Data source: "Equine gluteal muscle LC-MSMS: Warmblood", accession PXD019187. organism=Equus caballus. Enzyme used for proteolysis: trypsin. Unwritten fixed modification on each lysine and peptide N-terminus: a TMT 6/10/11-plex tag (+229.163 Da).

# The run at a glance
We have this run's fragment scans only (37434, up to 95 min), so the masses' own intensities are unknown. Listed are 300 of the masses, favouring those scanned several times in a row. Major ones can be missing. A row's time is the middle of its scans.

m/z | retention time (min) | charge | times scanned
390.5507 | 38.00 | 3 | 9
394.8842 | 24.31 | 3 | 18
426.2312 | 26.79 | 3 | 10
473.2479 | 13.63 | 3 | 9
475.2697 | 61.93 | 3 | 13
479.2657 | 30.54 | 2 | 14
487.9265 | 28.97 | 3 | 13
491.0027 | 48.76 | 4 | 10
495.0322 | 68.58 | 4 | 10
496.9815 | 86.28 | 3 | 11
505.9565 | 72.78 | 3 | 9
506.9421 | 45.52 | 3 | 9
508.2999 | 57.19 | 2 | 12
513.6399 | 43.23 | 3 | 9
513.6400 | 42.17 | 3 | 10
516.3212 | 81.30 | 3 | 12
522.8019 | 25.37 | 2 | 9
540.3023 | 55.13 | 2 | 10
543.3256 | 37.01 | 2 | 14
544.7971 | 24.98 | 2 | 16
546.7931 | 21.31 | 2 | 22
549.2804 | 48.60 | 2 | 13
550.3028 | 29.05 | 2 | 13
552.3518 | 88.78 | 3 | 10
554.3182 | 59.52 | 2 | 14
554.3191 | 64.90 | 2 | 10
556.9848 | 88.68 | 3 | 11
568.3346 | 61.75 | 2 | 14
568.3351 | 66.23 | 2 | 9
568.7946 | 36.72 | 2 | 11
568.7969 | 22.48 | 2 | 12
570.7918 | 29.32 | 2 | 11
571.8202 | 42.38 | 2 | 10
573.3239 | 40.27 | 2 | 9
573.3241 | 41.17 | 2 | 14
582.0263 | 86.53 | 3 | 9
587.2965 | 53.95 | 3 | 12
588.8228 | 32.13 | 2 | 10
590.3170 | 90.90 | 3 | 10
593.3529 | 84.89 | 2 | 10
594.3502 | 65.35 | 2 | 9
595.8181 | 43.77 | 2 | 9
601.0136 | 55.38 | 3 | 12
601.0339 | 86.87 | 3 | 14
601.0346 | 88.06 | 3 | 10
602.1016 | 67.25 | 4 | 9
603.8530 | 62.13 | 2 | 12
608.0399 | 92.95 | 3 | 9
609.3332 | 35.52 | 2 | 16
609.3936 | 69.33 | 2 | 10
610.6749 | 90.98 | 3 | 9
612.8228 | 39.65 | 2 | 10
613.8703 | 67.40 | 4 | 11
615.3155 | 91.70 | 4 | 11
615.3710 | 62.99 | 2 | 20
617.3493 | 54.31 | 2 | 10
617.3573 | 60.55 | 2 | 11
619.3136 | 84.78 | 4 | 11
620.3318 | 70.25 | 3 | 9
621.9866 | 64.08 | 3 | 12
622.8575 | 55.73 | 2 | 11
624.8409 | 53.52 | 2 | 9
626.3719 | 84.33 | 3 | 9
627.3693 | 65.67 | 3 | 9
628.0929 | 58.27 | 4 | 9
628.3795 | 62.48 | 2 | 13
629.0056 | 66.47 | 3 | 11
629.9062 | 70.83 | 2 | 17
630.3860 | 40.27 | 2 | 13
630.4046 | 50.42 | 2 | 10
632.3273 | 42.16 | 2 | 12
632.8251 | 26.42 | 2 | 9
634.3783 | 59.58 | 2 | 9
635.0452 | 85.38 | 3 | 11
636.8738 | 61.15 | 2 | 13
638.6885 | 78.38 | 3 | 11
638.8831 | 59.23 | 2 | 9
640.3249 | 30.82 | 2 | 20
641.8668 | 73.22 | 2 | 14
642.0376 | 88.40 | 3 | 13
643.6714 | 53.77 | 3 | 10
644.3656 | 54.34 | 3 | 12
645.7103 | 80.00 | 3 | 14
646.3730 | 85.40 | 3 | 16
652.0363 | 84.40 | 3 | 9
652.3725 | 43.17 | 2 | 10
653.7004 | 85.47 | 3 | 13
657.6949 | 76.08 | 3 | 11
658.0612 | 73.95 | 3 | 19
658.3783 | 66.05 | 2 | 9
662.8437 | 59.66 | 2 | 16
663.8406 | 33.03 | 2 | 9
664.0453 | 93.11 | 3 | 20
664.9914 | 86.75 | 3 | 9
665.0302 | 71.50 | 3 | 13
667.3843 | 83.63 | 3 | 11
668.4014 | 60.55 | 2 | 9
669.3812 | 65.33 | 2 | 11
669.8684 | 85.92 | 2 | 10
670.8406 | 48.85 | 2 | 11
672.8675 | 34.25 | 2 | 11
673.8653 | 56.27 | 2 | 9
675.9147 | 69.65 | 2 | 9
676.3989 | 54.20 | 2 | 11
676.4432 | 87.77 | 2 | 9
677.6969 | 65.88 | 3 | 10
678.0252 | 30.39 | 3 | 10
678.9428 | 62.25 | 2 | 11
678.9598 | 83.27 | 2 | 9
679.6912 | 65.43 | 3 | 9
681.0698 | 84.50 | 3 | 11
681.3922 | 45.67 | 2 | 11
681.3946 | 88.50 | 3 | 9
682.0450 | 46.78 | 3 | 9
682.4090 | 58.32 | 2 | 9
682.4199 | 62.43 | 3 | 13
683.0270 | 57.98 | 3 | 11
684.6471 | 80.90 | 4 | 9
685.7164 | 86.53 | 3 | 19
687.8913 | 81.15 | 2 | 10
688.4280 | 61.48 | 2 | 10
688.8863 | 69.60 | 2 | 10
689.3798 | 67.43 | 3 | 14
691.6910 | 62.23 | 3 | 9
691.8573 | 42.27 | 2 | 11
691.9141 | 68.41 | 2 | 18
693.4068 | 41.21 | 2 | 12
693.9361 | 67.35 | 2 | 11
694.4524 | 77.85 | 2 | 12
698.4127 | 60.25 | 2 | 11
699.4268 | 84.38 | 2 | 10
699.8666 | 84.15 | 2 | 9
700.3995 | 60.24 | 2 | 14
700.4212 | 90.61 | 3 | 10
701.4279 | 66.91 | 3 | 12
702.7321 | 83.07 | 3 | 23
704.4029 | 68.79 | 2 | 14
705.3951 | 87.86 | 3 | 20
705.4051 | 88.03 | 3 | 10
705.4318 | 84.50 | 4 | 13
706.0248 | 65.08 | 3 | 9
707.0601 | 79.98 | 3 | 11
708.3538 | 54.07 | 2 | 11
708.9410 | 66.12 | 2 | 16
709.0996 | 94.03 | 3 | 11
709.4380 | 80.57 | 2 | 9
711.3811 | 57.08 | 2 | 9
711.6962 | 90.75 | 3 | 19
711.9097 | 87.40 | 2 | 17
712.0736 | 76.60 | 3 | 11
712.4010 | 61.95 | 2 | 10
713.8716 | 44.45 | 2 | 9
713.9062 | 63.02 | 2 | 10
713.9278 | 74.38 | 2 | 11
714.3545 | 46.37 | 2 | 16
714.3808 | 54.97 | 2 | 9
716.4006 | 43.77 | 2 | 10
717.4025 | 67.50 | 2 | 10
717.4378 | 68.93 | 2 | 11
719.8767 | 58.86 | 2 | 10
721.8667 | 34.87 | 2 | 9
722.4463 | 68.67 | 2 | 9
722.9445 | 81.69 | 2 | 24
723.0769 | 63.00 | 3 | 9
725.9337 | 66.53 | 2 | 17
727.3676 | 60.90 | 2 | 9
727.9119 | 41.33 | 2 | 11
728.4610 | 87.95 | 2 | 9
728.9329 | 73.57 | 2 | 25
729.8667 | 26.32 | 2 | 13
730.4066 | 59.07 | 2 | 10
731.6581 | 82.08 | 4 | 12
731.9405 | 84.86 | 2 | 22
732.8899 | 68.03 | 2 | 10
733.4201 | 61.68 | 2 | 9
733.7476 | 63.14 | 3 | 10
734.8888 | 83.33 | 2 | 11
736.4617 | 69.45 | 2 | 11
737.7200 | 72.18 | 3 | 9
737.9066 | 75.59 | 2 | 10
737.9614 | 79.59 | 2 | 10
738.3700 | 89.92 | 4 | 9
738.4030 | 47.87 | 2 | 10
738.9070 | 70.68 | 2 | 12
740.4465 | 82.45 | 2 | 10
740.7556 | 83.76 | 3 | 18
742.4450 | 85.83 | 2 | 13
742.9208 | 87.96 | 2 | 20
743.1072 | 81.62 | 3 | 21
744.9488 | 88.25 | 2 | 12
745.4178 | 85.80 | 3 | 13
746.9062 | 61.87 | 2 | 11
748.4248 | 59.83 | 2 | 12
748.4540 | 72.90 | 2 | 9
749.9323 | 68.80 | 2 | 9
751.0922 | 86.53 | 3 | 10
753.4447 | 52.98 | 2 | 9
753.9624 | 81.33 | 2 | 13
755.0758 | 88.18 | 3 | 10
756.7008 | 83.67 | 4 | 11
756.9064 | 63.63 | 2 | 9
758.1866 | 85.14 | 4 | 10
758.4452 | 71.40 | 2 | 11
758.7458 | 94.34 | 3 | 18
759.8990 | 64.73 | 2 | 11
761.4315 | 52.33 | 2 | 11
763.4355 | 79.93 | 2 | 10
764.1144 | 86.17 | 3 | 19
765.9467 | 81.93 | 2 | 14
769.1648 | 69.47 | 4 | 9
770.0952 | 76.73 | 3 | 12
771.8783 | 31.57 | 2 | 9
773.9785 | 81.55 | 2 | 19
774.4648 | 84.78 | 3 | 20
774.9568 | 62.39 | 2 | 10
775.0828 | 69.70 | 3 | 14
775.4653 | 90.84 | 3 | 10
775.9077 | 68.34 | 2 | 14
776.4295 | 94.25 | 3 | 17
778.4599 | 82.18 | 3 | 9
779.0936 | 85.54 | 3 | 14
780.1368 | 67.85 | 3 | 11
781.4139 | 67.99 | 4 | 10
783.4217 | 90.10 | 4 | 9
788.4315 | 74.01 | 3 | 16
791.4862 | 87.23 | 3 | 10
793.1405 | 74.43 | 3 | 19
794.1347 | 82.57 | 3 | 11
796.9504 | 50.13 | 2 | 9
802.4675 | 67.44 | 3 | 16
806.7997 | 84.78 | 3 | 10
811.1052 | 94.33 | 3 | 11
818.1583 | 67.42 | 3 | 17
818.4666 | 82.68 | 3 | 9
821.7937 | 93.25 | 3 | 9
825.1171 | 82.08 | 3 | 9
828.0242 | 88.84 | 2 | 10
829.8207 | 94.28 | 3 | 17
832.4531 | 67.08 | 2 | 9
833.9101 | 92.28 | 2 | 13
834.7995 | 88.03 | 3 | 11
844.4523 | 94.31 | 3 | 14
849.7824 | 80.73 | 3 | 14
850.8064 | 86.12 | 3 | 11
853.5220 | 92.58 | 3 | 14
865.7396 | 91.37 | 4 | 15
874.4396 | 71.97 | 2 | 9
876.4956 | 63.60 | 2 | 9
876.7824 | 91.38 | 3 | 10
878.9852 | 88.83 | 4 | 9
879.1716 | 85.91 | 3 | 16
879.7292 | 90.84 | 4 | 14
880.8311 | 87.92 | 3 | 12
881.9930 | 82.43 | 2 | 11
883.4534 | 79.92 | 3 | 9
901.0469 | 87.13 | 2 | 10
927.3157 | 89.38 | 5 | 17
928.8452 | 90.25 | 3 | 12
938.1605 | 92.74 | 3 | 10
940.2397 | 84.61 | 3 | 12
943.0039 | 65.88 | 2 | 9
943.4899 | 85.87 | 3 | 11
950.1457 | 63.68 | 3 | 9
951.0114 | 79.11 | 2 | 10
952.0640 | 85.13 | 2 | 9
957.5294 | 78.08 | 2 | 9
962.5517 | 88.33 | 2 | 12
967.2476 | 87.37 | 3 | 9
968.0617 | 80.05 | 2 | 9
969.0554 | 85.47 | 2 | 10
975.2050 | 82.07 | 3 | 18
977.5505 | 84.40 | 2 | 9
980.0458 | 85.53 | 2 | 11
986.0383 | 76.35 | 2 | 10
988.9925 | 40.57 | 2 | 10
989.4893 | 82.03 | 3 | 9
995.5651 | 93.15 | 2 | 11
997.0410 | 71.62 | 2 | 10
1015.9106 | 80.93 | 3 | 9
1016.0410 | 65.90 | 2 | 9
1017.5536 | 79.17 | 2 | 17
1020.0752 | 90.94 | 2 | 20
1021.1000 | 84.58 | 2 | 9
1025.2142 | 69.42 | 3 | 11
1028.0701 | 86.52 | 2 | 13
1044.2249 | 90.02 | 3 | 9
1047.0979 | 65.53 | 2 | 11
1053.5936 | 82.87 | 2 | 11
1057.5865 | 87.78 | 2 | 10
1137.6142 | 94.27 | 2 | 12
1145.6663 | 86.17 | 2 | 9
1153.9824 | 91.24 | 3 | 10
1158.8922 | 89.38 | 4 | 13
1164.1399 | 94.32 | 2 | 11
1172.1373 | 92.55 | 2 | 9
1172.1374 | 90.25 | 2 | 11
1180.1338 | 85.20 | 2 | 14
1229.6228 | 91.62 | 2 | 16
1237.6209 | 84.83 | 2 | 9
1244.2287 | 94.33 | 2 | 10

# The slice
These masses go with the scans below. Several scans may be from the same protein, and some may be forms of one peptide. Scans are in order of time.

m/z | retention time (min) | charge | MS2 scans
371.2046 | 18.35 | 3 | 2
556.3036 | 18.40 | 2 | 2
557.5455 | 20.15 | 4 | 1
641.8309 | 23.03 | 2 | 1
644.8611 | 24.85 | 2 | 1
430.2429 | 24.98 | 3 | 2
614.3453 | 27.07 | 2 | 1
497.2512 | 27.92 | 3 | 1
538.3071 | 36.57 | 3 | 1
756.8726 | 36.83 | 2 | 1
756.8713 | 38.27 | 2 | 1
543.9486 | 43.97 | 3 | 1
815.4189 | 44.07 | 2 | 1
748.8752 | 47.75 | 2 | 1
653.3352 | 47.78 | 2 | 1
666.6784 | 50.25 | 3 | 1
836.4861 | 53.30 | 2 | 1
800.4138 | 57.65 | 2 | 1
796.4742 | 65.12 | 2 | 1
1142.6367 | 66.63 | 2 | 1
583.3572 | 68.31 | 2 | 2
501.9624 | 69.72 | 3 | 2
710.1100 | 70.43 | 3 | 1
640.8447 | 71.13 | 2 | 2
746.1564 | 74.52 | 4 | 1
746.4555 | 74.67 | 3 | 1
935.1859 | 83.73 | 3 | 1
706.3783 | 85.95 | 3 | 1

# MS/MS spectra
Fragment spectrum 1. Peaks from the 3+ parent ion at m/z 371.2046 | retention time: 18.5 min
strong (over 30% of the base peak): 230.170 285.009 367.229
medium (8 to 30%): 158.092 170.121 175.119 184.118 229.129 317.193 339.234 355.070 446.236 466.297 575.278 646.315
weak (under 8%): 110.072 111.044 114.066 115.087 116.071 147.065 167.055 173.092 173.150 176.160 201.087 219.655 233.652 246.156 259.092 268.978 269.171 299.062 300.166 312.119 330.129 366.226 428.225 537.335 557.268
Ranking:
#1 HVAEEAAR (99%)
Explained peaks: y(1) at 175.12, y(2) at 246.16, y(3) at 317.19, y(4) at 446.24, y(5) at 575.28, y(6) at 646.32, b(1) at 367.23, b(1)++ at 184.12, b(2) at 466.30, b(2)++ at 233.65, b(3) at 537.34, b(3)++ at 269.17, y(1)-NH3 at 158.09, y(2)-NH3 at 229.13, y(3)-NH3 at 300.17, y(4)-H2O at 428.23, y(5)-H2O at 557.27, a(1) at 339.23, int. AE-CO at 173.09, int. AE at 201.09, int. EE at 259.09, int. AEE-H2O at 312.12, int. AEE at 330.13, imm. H at 110.07, cleaved tag at 230.17

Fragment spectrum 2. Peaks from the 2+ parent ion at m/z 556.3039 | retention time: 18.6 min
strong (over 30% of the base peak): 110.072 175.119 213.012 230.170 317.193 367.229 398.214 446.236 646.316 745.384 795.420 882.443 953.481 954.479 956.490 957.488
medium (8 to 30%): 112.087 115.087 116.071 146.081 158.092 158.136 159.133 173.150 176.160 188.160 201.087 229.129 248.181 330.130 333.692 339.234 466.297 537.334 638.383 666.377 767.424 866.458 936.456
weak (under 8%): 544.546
Same neutral mass as scan 1, at another charge and at about the same time. Recurring here: that scan's b(1), b(2), b(3), y(1), y(3), y(4) and y(6).
Ranking:
#1 HVAEEAAR (99%)
Explained peaks: y(1) at 175.12, y(3) at 317.19, y(4) at 446.24, y(6) at 646.32, y(7) at 745.38, b(1) at 367.23, b(2) at 466.30, b(3) at 537.33, b(4) at 666.38, b(4)++ at 333.69, b(5) at 795.42, b(5)++ at 398.21, b(6) at 866.46, y(1)-NH3 at 158.09, y(2)-NH3 at 229.13, a(1) at 339.23, a(4) at 638.38, a(5) at 767.42, int. AE at 201.09, int. AEE at 330.13, imm. H at 110.07, imm. R-NH3 at 112.09, cleaved tag at 230.17

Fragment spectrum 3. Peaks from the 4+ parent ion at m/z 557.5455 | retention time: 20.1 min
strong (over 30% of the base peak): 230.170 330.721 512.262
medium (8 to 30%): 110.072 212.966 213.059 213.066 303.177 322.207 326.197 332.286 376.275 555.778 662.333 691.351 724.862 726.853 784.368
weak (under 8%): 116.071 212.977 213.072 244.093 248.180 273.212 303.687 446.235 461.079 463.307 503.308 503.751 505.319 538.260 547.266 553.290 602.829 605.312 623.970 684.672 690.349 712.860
Ranking:
#1 RQHQEDSVNEDQRK (99%)
Explained peaks: y(1) at 376.28, y(3)++ at 330.72, y(8)++ at 602.83, y(10)++ at 724.86, b(3)++ at 326.20, b(6)++ at 512.26, b(7)++ at 555.78, b(8)++ at 605.31, b(9)++ at 662.33, b(10)++ at 726.85, b(11)++ at 784.37, y(3)-NH3++ at 322.21, b(5)-NH3++ at 446.24, b(6)-NH3++ at 503.75, b(7)-NH3++ at 547.27, prec-NH3++++ at 553.29, int. NE at 244.09, imm. H at 110.07, cleaved tag at 230.17

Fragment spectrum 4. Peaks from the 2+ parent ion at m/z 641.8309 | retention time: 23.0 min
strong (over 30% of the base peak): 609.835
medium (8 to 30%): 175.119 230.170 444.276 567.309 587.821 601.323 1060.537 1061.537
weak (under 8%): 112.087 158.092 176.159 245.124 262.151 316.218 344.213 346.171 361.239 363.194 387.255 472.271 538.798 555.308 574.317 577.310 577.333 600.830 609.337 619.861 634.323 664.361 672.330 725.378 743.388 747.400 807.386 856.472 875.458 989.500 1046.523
Ranking:
#1 NQM[Oxidation]STITSR (99%)
Explained peaks: y(1) at 175.12, y(2) at 262.15, y(3) at 363.19, y(5) at 577.33, y(6) at 664.36, b(1) at 344.21, b(2) at 472.27, b(5) at 807.39, y(1)-NH3 at 158.09, y(2)-NH3 at 245.12, y(3)-NH3 at 346.17, y(7)-CH4SO at 747.40, y(8)-CH4SO at 875.46, b(3)-CH4SO at 555.31, b(5)-CH4SO at 743.39, b(6)-CH4SO at 856.47, a(1) at 316.22, a(2) at 444.28, prec-CH4SO++ at 609.84, imm. R-NH3 at 112.09, cleaved tag at 230.17

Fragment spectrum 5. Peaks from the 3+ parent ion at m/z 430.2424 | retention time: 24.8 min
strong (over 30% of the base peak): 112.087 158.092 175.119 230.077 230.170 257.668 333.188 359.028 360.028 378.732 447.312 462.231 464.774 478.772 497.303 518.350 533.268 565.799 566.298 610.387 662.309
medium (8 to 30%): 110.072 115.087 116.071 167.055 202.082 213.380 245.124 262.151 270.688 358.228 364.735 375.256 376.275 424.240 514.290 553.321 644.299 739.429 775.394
Ranking:
#1 QRLEAEASR (99%)
Explained peaks: y(1) at 175.12, y(2) at 262.15, y(3) at 333.19, y(4) at 462.23, y(5) at 533.27, y(6) at 662.31, y(7) at 775.39, b(1) at 358.23, b(2)++ at 257.67, b(4)++ at 378.73, b(6)++ at 478.77, b(7)++ at 514.29, y(1)-NH3 at 158.09, y(2)-NH3 at 245.12, y(6)-H2O at 644.30, b(2)-NH3 at 497.30, b(3)-NH3 at 610.39, b(4)-NH3 at 739.43, prec-H2O+++ at 424.24, imm. R-NH3 at 112.09, cleaved tag at 230.17

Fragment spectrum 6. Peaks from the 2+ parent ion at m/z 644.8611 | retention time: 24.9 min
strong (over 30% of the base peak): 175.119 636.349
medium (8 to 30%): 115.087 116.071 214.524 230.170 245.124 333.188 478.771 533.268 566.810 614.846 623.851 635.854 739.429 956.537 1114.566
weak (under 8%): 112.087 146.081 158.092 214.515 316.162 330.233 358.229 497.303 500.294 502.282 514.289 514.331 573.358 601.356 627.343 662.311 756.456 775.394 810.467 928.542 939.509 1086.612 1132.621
Same neutral mass as scan 5, in a different charge state and at about the same time. Recurring here: that scan's b(1), b(6)++, b(7)++, y(1), y(3), y(5), y(6) and y(7).
Ranking:
#1 QRLEAEASR (99%)
Explained peaks: y(1) at 175.12, y(3) at 333.19, y(5) at 533.27, y(6) at 662.31, y(7) at 775.39, b(1) at 358.23, b(2) at 514.33, b(4) at 756.46, b(6) at 956.54, b(6)++ at 478.77, b(7)++ at 514.29, y(1)-NH3 at 158.09, y(2)-NH3 at 245.12, y(3)-NH3 at 316.16, b(2)-NH3 at 497.30, b(4)-NH3 at 739.43, b(5)-NH3 at 810.47, b(6)-NH3 at 939.51, a(1) at 330.23, a(6) at 928.54, prec-H2O++ at 635.85, prec-NH3++ at 636.35, imm. R-NH3 at 112.09, cleaved tag at 230.17

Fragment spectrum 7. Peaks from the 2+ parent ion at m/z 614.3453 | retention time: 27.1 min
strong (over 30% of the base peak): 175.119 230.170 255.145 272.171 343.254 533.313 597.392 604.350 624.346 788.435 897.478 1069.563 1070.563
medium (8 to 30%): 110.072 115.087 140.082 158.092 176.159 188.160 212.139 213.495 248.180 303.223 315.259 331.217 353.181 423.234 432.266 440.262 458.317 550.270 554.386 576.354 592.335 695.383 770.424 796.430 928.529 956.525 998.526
Ranking:
#1 TTTAPSPAPR (99%)
Explained peaks: y(1) at 175.12, y(2) at 272.17, y(4) at 440.26, y(6) at 624.35, y(7) at 695.38, y(8) at 796.43, y(9) at 897.48, b(1) at 331.22, b(2) at 432.27, b(3) at 533.31, b(4) at 604.35, b(6) at 788.44, b(8) at 956.53, y(1)-NH3 at 158.09, y(2)-NH3 at 255.15, y(4)-NH3 at 423.23, b(6)-H2O at 770.42, a(1) at 303.22, a(4) at 576.35, a(8) at 928.53, int. APSP at 353.18, cleaved tag at 230.17

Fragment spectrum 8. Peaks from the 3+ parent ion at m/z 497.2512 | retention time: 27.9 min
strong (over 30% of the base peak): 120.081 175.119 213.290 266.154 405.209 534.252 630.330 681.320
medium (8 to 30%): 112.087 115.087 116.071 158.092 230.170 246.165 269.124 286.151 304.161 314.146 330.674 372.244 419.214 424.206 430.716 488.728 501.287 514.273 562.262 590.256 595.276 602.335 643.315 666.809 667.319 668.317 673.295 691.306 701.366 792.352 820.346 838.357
Ranking:
#1 AAEEAEEARER (99%)
Explained peaks: y(1) at 175.12, y(2) at 304.16, y(4)++ at 266.15, y(5)++ at 330.67, y(7)++ at 430.72, y(10)++ at 595.28, b(2) at 372.24, b(3) at 501.29, b(4) at 630.33, b(5) at 701.37, y(1)-NH3 at 158.09, y(2)-H2O at 286.15, y(4)-NH3 at 514.27, y(5)-NH3 at 643.32, a(4) at 602.34, imm. R-NH3 at 112.09, cleaved tag at 230.17

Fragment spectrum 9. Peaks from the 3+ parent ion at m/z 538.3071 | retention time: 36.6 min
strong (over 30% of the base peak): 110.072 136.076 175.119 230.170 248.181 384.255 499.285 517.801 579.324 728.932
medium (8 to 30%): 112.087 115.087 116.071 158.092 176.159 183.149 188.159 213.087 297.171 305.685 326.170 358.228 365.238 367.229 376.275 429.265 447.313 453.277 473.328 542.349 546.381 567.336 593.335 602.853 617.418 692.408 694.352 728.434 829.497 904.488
Ranking:
#1 SHRVPLDVAYAR (98%)
Explained peaks: y(1) at 175.12, y(5) at 579.32, y(6) at 694.35, y(8) at 904.49, b(3)++ at 305.69, b(7)++ at 517.80, b(8)++ at 567.34, b(9)++ at 602.85, y(1)-NH3 at 158.09, b(3)-NH3 at 593.34, b(3)-NH3++ at 297.17, b(4)-NH3 at 692.41, int. PLD at 326.17, imm. H at 110.07, imm. R-NH3 at 112.09, imm. Y at 136.08, cleaved tag at 230.17

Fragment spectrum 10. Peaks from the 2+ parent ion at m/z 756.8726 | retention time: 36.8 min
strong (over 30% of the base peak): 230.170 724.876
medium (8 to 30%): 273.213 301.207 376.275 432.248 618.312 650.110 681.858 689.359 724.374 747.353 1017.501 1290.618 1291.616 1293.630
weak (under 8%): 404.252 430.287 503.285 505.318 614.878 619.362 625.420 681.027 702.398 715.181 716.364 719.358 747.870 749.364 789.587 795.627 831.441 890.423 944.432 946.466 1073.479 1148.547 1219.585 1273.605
Ranking:
#1 AMADEM[Oxidation]NEK (99%)
Explained peaks: y(1) at 376.28, y(2) at 505.32, y(3) at 619.36, b(1) at 301.21, b(2) at 432.25, b(3) at 503.29, b(4) at 618.31, b(5) at 747.35, y(4)-CH4SO at 702.40, y(4)-NH3 at 749.36, y(5)-CH4SO at 831.44, y(6)-CH4SO at 946.47, y(7)-CH4SO at 1017.50, y(8)-CH4SO at 1148.55, b(7)-CH4SO at 944.43, b(8)-CH4SO at 1073.48, a(1) at 273.21, a(2) at 404.25, a(5) at 719.36, prec-CH4SO++ at 724.88, prec-H2O++ at 747.87, cleaved tag at 230.17

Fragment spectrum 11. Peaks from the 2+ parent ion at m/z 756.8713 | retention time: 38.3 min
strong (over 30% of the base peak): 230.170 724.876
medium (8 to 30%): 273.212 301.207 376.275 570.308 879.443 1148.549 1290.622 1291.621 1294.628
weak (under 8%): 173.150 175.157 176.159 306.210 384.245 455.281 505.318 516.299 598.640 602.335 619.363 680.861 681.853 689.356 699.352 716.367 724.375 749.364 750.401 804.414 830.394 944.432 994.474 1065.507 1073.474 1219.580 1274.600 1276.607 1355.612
The same precursor as scan 10. A modification may sit on another residue here, which would move the fragments between the two sites. The peaks in common include scan 10's b(1), y(1), y(2) and y(3).
Ranking:
#1 AM[Oxidation]ADEMNEK (99%)
Explained peaks: y(1) at 376.28, y(2) at 505.32, y(3) at 619.36, y(4) at 750.40, y(5) at 879.44, y(6) at 994.47, y(7) at 1065.51, b(1) at 301.21, y(3)-NH3 at 602.34, y(8)-CH4SO at 1148.55, b(2)-CH4SO at 384.25, b(3)-CH4SO at 455.28, b(4)-CH4SO at 570.31, b(5)-CH4SO at 699.35, b(6)-CH4SO at 830.39, b(7)-CH4SO at 944.43, b(8)-CH4SO at 1073.47, a(1) at 273.21, prec-CH4SO++ at 724.88, cleaved tag at 230.17

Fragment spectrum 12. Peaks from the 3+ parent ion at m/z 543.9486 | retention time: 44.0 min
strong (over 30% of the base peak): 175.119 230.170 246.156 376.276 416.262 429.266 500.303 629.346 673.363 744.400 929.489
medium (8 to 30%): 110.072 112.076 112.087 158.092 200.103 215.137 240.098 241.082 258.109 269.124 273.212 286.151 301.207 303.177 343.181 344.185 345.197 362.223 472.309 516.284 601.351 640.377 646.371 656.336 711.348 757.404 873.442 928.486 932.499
Ranking:
#1 AQAEQEAQELQR (99%)
Explained peaks: y(1) at 175.12, y(2) at 303.18, y(3) at 416.26, y(5) at 673.36, y(6) at 744.40, y(7) at 873.44, b(1) at 301.21, b(2) at 429.27, b(3) at 500.30, b(4) at 629.35, b(5) at 757.40, y(1)-NH3 at 158.09, y(2)-NH3 at 286.15, y(5)-NH3 at 656.34, a(1) at 273.21, a(3) at 472.31, a(4) at 601.35, int. QA at 200.10, int. EQ-H2O at 240.10, int. EQ at 258.11, imm. R-NH3 at 112.09, cleaved tag at 230.17

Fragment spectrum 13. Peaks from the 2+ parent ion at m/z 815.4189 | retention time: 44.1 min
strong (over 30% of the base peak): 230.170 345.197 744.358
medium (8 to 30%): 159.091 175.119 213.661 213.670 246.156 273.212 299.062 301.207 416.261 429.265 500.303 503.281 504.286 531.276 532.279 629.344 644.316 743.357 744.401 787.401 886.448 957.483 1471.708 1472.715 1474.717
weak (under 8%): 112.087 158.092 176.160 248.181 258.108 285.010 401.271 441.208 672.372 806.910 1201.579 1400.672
Same neutral mass as scan 12, at another charge and at about the same time. Shared peaks include scan 12's b(1), b(2), b(3), b(4), y(1), y(3) and y(6).
Ranking:
#1 AQAEQEAQELQR (99%)
Explained peaks: y(1) at 175.12, y(3) at 416.26, y(6) at 744.40, y(10) at 1201.58, b(1) at 301.21, b(2) at 429.27, b(3) at 500.30, b(4) at 629.34, b(6) at 886.45, b(7) at 957.48, y(1)-NH3 at 158.09, a(1) at 273.21, a(2) at 401.27, prec-NH3++ at 806.91, imm. R-NH3 at 112.09, cleaved tag at 230.17

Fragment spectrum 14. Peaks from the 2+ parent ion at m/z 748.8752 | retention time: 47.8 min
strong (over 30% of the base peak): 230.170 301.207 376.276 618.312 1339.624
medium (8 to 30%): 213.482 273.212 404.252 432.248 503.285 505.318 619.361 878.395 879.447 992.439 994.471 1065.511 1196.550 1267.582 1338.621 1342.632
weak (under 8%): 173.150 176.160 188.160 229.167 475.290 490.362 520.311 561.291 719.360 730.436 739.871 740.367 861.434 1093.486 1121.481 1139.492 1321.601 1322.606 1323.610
Relative to scan 11, this peptide measures about 15.99 Da lighter. The peaks in common include that scan's b(1), y(1), y(2), y(3), y(5), y(6) and y(7).
Ranking:
#1 AMADEMNEK (99%)
Explained peaks: y(1) at 376.28, y(2) at 505.32, y(3) at 619.36, y(5) at 879.45, y(6) at 994.47, y(7) at 1065.51, y(8) at 1196.55, b(1) at 301.21, b(2) at 432.25, b(3) at 503.29, b(4) at 618.31, b(6) at 878.40, b(7) at 992.44, b(8) at 1121.48, y(5)-H2O at 861.43, a(1) at 273.21, a(2) at 404.25, a(3) at 475.29, a(8) at 1093.49, prec-H2O++ at 739.87, prec-NH3++ at 740.37, cleaved tag at 230.17

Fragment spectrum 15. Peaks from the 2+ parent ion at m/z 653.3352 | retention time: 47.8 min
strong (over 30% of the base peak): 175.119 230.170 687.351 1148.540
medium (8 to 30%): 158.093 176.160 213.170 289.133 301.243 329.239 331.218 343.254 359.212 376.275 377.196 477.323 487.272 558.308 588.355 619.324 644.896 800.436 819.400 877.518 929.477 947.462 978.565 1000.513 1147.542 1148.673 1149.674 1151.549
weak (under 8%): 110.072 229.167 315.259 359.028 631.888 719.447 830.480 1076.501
Ranking:
#1 EQAELEAMR (99%)
Explained peaks: y(1) at 175.12, y(3) at 377.20, y(5) at 619.32, y(7) at 819.40, y(8) at 947.46, b(1) at 359.21, b(2) at 487.27, b(3) at 558.31, b(4) at 687.35, b(5) at 800.44, b(6) at 929.48, b(7) at 1000.51, y(1)-NH3 at 158.09, y(2)-NH3 at 289.13, a(1) at 331.22, cleaved tag at 230.17
Probable second peptide in the scan: VTGTLETK [z=2] - y(1) at 376.28, y(2) at 477.32, b(4) at 588.36, y(4) at 719.45, b(6) at 830.48, y(6) at 877.52, y(7) at 978.57

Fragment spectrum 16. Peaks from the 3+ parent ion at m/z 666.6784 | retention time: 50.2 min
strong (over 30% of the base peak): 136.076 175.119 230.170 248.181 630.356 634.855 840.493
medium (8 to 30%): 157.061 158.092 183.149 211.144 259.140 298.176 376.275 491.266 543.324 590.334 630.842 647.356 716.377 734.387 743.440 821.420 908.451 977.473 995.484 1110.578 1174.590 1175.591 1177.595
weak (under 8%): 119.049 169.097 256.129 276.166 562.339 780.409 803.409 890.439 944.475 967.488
Ranking:
#1 SSSVGSSSSYPISPAVTR (99%)
Explained peaks: y(1) at 175.12, y(2) at 276.17, y(5) at 543.32, y(6) at 630.36, y(7) at 743.44, y(8) at 840.49, b(3) at 491.27, b(4) at 590.33, b(5) at 647.36, b(6) at 734.39, b(7) at 821.42, b(8) at 908.45, b(9) at 995.48, y(1)-NH3 at 158.09, y(2)-NH3 at 259.14, b(6)-H2O at 716.38, b(7)-H2O at 803.41, b(8)-H2O at 890.44, b(9)-H2O at 977.47, a(4) at 562.34, a(9) at 967.49, int. PA at 169.10, int. PI-CO at 183.15, int. PI at 211.14, int. SPA at 256.13, int. PIS at 298.18, imm. Y at 136.08, cleaved tag at 230.17

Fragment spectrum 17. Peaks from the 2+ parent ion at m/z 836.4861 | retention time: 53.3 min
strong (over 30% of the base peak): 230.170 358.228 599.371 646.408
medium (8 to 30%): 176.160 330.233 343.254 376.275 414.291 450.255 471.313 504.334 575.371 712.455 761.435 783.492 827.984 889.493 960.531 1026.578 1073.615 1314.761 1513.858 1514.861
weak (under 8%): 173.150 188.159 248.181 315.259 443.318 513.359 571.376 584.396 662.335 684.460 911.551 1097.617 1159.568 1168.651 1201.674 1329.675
Ranking:
#1 QLQLAQDAAQK (99%)
Explained peaks: y(1) at 376.28, y(2) at 504.33, y(3) at 575.37, y(4) at 646.41, y(5) at 761.44, y(6) at 889.49, y(7) at 960.53, y(8) at 1073.62, y(9) at 1201.67, y(10) at 1314.76, b(1) at 358.23, b(2) at 471.31, b(3) at 599.37, b(4) at 712.46, b(5) at 783.49, b(6) at 911.55, b(7) at 1026.58, b(8) at 1097.62, b(9) at 1168.65, a(1) at 330.23, a(2) at 443.32, a(3) at 571.38, a(4) at 684.46, prec-NH3++ at 827.98, cleaved tag at 230.17

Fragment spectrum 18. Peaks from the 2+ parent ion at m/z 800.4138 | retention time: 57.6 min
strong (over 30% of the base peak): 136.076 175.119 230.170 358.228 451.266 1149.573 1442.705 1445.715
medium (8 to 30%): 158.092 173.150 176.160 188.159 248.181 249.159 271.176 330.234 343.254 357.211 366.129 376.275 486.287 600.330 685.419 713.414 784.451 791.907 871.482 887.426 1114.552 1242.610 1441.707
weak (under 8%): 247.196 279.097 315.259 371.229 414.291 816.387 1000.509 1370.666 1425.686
Ranking:
#1 QQNLASYDYIR (99%)
Explained peaks: y(1) at 175.12, y(3) at 451.27, y(6) at 816.39, y(7) at 887.43, y(8) at 1000.51, y(9) at 1114.55, y(10) at 1242.61, b(1) at 358.23, b(2) at 486.29, b(3) at 600.33, b(4) at 713.41, b(5) at 784.45, b(6) at 871.48, b(8) at 1149.57, y(1)-NH3 at 158.09, y(2)-NH3 at 271.18, a(1) at 330.23, a(4) at 685.42, prec-NH3++ at 791.91, int. YD at 279.10, int. SYD at 366.13, imm. Y at 136.08, cleaved tag at 230.17

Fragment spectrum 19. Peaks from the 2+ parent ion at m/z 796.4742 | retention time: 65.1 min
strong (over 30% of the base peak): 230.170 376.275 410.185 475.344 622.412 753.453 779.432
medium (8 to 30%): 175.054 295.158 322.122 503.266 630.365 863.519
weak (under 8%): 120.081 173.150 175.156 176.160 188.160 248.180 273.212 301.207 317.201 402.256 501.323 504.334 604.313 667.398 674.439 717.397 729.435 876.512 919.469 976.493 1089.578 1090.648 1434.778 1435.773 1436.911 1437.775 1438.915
Ranking:
#1 ATVEVPVGSFK (99%)
Explained peaks: y(1) at 376.28, y(4) at 667.40, y(6) at 863.52, b(1) at 301.21, b(2) at 402.26, b(3) at 501.32, b(4) at 630.37, b(5) at 729.44, a(1) at 273.21, imm. F at 120.08, cleaved tag at 230.17

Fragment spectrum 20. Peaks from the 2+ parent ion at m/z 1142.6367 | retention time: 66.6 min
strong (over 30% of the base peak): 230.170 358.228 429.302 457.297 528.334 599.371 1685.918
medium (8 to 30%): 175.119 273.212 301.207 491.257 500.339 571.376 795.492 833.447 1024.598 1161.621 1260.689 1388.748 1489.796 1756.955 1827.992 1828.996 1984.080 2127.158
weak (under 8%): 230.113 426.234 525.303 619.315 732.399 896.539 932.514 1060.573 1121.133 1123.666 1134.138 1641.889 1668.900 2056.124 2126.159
Ranking:
#1 AGVAAPVTQVTQVTLQSTQR (99%)
Explained peaks: y(1) at 175.12, y(4) at 491.26, y(5) at 619.32, y(6) at 732.40, y(7) at 833.45, y(8) at 932.51, y(9) at 1060.57, y(10) at 1161.62, y(11) at 1260.69, y(12) at 1388.75, y(13) at 1489.80, y(15) at 1685.92, y(16) at 1756.96, y(17) at 1827.99, y(19) at 1984.08, b(1) at 301.21, b(2) at 358.23, b(3) at 457.30, b(4) at 528.33, b(5) at 599.37, b(7) at 795.49, b(8) at 896.54, b(9) at 1024.60, b(10) at 1123.67, y(15)-NH3 at 1668.90, a(1) at 273.21, a(3) at 429.30, a(4) at 500.34, a(5) at 571.38, prec-NH3++ at 1134.14, int. TQ at 230.11, int. PVTQ at 426.23, int. PVTQV at 525.30, cleaved tag at 230.17, y(17) iso1 at 1829.00

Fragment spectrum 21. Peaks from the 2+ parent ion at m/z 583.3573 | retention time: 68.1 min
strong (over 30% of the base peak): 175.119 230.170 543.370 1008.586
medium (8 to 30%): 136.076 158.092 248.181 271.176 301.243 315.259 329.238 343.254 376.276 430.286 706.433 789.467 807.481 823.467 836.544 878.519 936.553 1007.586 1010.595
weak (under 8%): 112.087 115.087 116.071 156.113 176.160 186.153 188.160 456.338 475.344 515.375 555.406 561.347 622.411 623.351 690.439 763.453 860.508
Ranking:
#1 LSIYTALR (99%)
Explained peaks: y(1) at 175.12, y(5) at 623.35, y(7) at 823.47, b(1) at 343.25, b(2) at 430.29, b(3) at 543.37, b(4) at 706.43, b(5) at 807.48, b(6) at 878.52, y(1)-NH3 at 158.09, y(2)-NH3 at 271.18, b(5)-H2O at 789.47, b(6)-H2O at 860.51, a(1) at 315.26, a(3) at 515.38, imm. R-NH3 at 112.09, imm. Y at 136.08, cleaved tag at 230.17

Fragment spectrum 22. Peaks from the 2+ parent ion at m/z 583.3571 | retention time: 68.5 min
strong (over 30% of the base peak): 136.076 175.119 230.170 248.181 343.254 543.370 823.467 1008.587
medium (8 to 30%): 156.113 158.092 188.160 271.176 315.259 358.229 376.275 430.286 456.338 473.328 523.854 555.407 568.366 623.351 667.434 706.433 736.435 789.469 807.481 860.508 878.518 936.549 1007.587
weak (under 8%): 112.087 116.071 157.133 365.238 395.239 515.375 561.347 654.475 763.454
Same precursor as scan 21 and at about the same time. The peaks in common include that scan's b(2), b(3), b(4), b(5), b(6), y(1), y(5) and y(7).
Ranking:
#1 LSIYTALR (99%)
Explained peaks: y(1) at 175.12, y(5) at 623.35, y(6) at 736.44, y(7) at 823.47, b(1) at 343.25, b(2) at 430.29, b(3) at 543.37, b(4) at 706.43, b(5) at 807.48, b(6) at 878.52, y(1)-NH3 at 158.09, y(2)-NH3 at 271.18, b(5)-H2O at 789.47, b(6)-H2O at 860.51, a(1) at 315.26, a(3) at 515.38, imm. R-NH3 at 112.09, imm. Y at 136.08, cleaved tag at 230.17

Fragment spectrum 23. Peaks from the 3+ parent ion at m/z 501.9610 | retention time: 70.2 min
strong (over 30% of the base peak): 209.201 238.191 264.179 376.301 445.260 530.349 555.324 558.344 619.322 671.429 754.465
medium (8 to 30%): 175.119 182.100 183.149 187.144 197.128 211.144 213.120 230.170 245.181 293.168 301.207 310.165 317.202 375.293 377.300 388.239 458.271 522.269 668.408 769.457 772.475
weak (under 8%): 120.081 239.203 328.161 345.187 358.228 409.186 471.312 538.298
Ranking:
#1 SAGILTLPIM[Oxidation]SR (99%)
Explained peaks: y(1) at 175.12, y(3) at 409.19, y(4) at 522.27, y(5) at 619.32, y(5)++ at 310.17, b(1) at 317.20, b(2) at 388.24, b(3) at 445.26, b(4) at 558.34, b(5) at 671.43, b(6) at 772.48, y(3)-CH4SO at 345.19, y(4)-CH4SO at 458.27, y(5)-CH4SO at 555.32, y(6)-CH4SO at 668.41, y(7)-CH4SO at 769.46, b(6)-H2O at 754.47, a(4) at 530.35, cleaved tag at 230.17

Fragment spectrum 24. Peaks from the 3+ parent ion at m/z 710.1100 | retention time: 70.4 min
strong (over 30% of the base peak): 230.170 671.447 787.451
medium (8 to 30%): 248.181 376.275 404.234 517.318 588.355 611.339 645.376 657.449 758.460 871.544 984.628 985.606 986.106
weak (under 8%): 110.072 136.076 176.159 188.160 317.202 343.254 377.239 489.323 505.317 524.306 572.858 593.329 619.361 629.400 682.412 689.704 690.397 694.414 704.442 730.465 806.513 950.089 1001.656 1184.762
Ranking:
#1 SSIAGLLLKPANEK (99%)
Explained peaks: y(1) at 376.28, y(2) at 505.32, y(3) at 619.36, y(4) at 690.40, y(5) at 787.45, y(6)++ at 572.86, y(7)++ at 629.40, y(11)++ at 806.51, b(1) at 317.20, b(2) at 404.23, b(3) at 517.32, b(4) at 588.36, b(5) at 645.38, b(6) at 758.46, b(7) at 871.54, b(8) at 984.63, b(9)++ at 671.45, a(3) at 489.32, a(6) at 730.47, prec-NH3+++ at 704.44, cleaved tag at 230.17

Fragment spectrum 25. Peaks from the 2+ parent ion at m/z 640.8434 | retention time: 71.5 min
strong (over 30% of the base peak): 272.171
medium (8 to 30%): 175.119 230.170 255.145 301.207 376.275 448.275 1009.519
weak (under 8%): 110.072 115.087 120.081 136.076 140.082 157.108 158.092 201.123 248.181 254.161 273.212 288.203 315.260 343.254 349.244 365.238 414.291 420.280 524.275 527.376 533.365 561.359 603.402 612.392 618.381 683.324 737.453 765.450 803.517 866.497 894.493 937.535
Ranking:
#1 AFLGFEDPR (99%)
Explained peaks: y(1) at 175.12, y(2) at 272.17, b(1) at 301.21, b(2) at 448.28, b(3) at 561.36, b(4) at 618.38, b(5) at 765.45, b(6) at 894.49, b(7) at 1009.52, y(1)-H2O at 157.11, y(1)-NH3 at 158.09, y(2)-H2O at 254.16, y(2)-NH3 at 255.15, a(1) at 273.21, a(2) at 420.28, a(3) at 533.37, a(5) at 737.45, a(6) at 866.50, imm. F at 120.08, cleaved tag at 230.17

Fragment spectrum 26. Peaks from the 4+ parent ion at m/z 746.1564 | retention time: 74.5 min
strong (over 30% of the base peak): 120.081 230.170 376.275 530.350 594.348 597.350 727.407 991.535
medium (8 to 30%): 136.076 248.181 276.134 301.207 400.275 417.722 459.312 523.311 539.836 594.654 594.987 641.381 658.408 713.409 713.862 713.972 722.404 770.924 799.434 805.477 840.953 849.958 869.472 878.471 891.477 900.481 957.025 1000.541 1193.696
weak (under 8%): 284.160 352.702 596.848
Ranking:
#1 AVTGYKDPYSGTTISLFQAM[Oxidation]K (99%)
Explained peaks: y(1) at 376.28, y(2) at 523.31, y(3) at 594.35, y(4) at 722.40, y(5) at 869.47, b(1) at 301.21, b(2) at 400.28, b(6)++ at 539.84, b(7) at 1193.70, b(7)++ at 597.35, b(9)++ at 727.41, b(10)++ at 770.92, b(11)++ at 799.43, b(12)++ at 849.96, b(13)++ at 900.48, b(14)++ at 957.03, b(15)++ at 1000.54, y(2)-CH4SO at 459.31, y(3)-CH4SO at 530.35, y(4)-CH4SO at 658.41, y(5)-CH4SO at 805.48, b(12)-H2O++ at 840.95, b(13)-H2O++ at 891.48, b(15)-H2O++ at 991.54, int. FQ at 276.13, imm. F at 120.08, imm. Y at 136.08, cleaved tag at 230.17

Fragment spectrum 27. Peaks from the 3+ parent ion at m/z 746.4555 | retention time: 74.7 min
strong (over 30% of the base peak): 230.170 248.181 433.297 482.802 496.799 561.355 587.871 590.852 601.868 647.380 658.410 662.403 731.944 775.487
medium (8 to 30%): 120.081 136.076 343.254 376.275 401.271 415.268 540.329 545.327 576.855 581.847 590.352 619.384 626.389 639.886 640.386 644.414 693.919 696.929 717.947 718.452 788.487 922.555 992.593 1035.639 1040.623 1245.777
Ranking:
#1 QNKYPILFLTQGK (99%)
Explained peaks: y(1) at 376.28, y(2) at 433.30, y(3) at 561.36, y(4) at 662.40, y(5) at 775.49, y(6) at 922.56, y(7) at 1035.64, y(9) at 1245.78, b(3)++ at 415.27, b(4) at 992.59, b(4)++ at 496.80, b(5)++ at 545.33, b(6)++ at 601.87, b(7)++ at 658.41, b(8)++ at 731.94, b(9)++ at 788.49, imm. F at 120.08, imm. Y at 136.08, cleaved tag at 230.17

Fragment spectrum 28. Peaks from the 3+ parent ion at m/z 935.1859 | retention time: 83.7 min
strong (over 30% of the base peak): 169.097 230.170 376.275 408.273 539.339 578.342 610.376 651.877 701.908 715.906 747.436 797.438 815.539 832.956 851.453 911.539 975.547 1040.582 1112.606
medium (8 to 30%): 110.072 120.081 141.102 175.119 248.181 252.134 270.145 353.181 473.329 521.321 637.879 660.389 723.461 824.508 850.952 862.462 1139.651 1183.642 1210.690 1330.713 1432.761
Ranking:
#1 LKDPENFQYAVESTLAYK (99%)
Explained peaks: y(1) at 376.28, y(2) at 539.34, y(3) at 610.38, y(4) at 723.46, y(5) at 824.51, y(6) at 911.54, y(7) at 1040.58, y(8) at 1139.65, y(9) at 1210.69, b(3) at 815.54, b(3)++ at 408.27, b(5)++ at 521.32, b(6)++ at 578.34, b(7)++ at 651.88, b(8)++ at 715.91, b(9)++ at 797.44, b(10)++ at 832.96, imm. F at 120.08, cleaved tag at 230.17

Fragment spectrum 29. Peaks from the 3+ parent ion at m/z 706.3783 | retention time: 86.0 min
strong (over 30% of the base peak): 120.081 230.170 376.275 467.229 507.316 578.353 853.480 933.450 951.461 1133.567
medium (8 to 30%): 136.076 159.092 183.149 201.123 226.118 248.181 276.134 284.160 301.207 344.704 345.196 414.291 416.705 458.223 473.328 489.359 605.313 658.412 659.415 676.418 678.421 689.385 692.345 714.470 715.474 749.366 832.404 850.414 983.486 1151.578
Ranking:
#1 DPYSGTTISLFQAMK (99%)
Explained peaks: y(1) at 376.28, y(2) at 507.32, y(3) at 578.35, y(5) at 853.48, b(1) at 345.20, b(3) at 605.31, b(4) at 692.35, b(5) at 749.37, b(6) at 850.41, b(7) at 951.46, b(9) at 1151.58, y(4)-NH3 at 689.39, b(6)-H2O at 832.40, b(7)-H2O at 933.45, b(9)-H2O at 1133.57, int. IS at 201.12, int. FQ at 276.13, imm. F at 120.08, imm. Y at 136.08, cleaved tag at 230.17

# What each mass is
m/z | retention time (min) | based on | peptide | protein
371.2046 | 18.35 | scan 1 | HVAEEAAR | PLEC
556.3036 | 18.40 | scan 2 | HVAEEAAR | PLEC
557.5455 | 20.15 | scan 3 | RQHQEDSVNEDQRK | LMO7
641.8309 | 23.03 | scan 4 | NQM[Oxidation]STITSR | LMO7
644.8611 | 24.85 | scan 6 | QRLEAEASR | PLEC
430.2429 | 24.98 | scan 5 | QRLEAEASR | PLEC
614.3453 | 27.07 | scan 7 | TTTAPSPAPR | LMO7
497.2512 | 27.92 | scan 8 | AAEEAEEARER | PLEC
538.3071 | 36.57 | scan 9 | SHRVPLDVAYAR | PLEC
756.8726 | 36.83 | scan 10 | AMADEM[Oxidation]NEK | CAV1
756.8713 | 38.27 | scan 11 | AM[Oxidation]ADEMNEK | CAV1
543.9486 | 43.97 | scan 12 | AQAEQEAQELQR | PLEC
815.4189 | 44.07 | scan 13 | AQAEQEAQELQR | PLEC
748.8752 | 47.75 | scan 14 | AMADEMNEK | CAV1
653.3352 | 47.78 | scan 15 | EQAELEAMR | PLEC
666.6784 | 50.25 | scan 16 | SSSVGSSSSYPISPAVTR | PLEC
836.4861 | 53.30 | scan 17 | QLQLAQDAAQK | PLEC
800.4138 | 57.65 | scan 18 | QQNLASYDYIR | PLEC
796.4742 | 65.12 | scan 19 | ATVEVPVGSFK | PLEC
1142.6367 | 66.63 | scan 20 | AGVAAPVTQVTQVTLQSTQR | PLEC
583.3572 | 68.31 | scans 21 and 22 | LSIYTALR | PLEC
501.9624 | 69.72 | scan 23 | SAGILTLPIM[Oxidation]SR | GPCPD1
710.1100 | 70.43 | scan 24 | SSIAGLLLKPANEK | PLEC
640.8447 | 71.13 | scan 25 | AFLGFEDPR | PLEC
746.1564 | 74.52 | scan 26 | AVTGYKDPYSGTTISLFQAM[Oxidation]K | PLEC
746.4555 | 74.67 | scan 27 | QNKYPILFLTQGK | GPCPD1
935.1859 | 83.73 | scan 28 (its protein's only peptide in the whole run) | LKDPENFQYAVESTLAYK | NQO1 (rests on one peptide)
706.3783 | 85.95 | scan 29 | DPYSGTTISLFQAMK | PLEC

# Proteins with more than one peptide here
- Scans 1, 2, 5, 6, 8, 9, 12, 13, 15, 16, 17, 18, 19, 20, 21, 22, 24, 25, 26 and 29: 16 peptides of Plectin (PLEC, A0A9L0RSR0). These scans cover residues 724-743, 1614-1625, 2017-2025, 2193-2201, 2265-2275, 2319-2329, 2505-2512, 2926-2947, 3379-3390, 3467-3477, 3662-3682, 3864-3874, 4477-4494 and 4585-4593 of its 4777 residues.
- Scans 3, 4 and 7: 3 peptides of LIM domain 7 (LMO7, A0A3Q2H949). These scans cover residues 826-834, 1364-1377 and 1618-1627 of its 1720 residues.
- Scans 23 and 27: 2 peptides of Glycerophosphocholine phosphodiesterase GPCPD1 (GPCPD1, A0A3Q2ICJ7). These scans cover residues 268-279 and 516-528 of its 673 residues.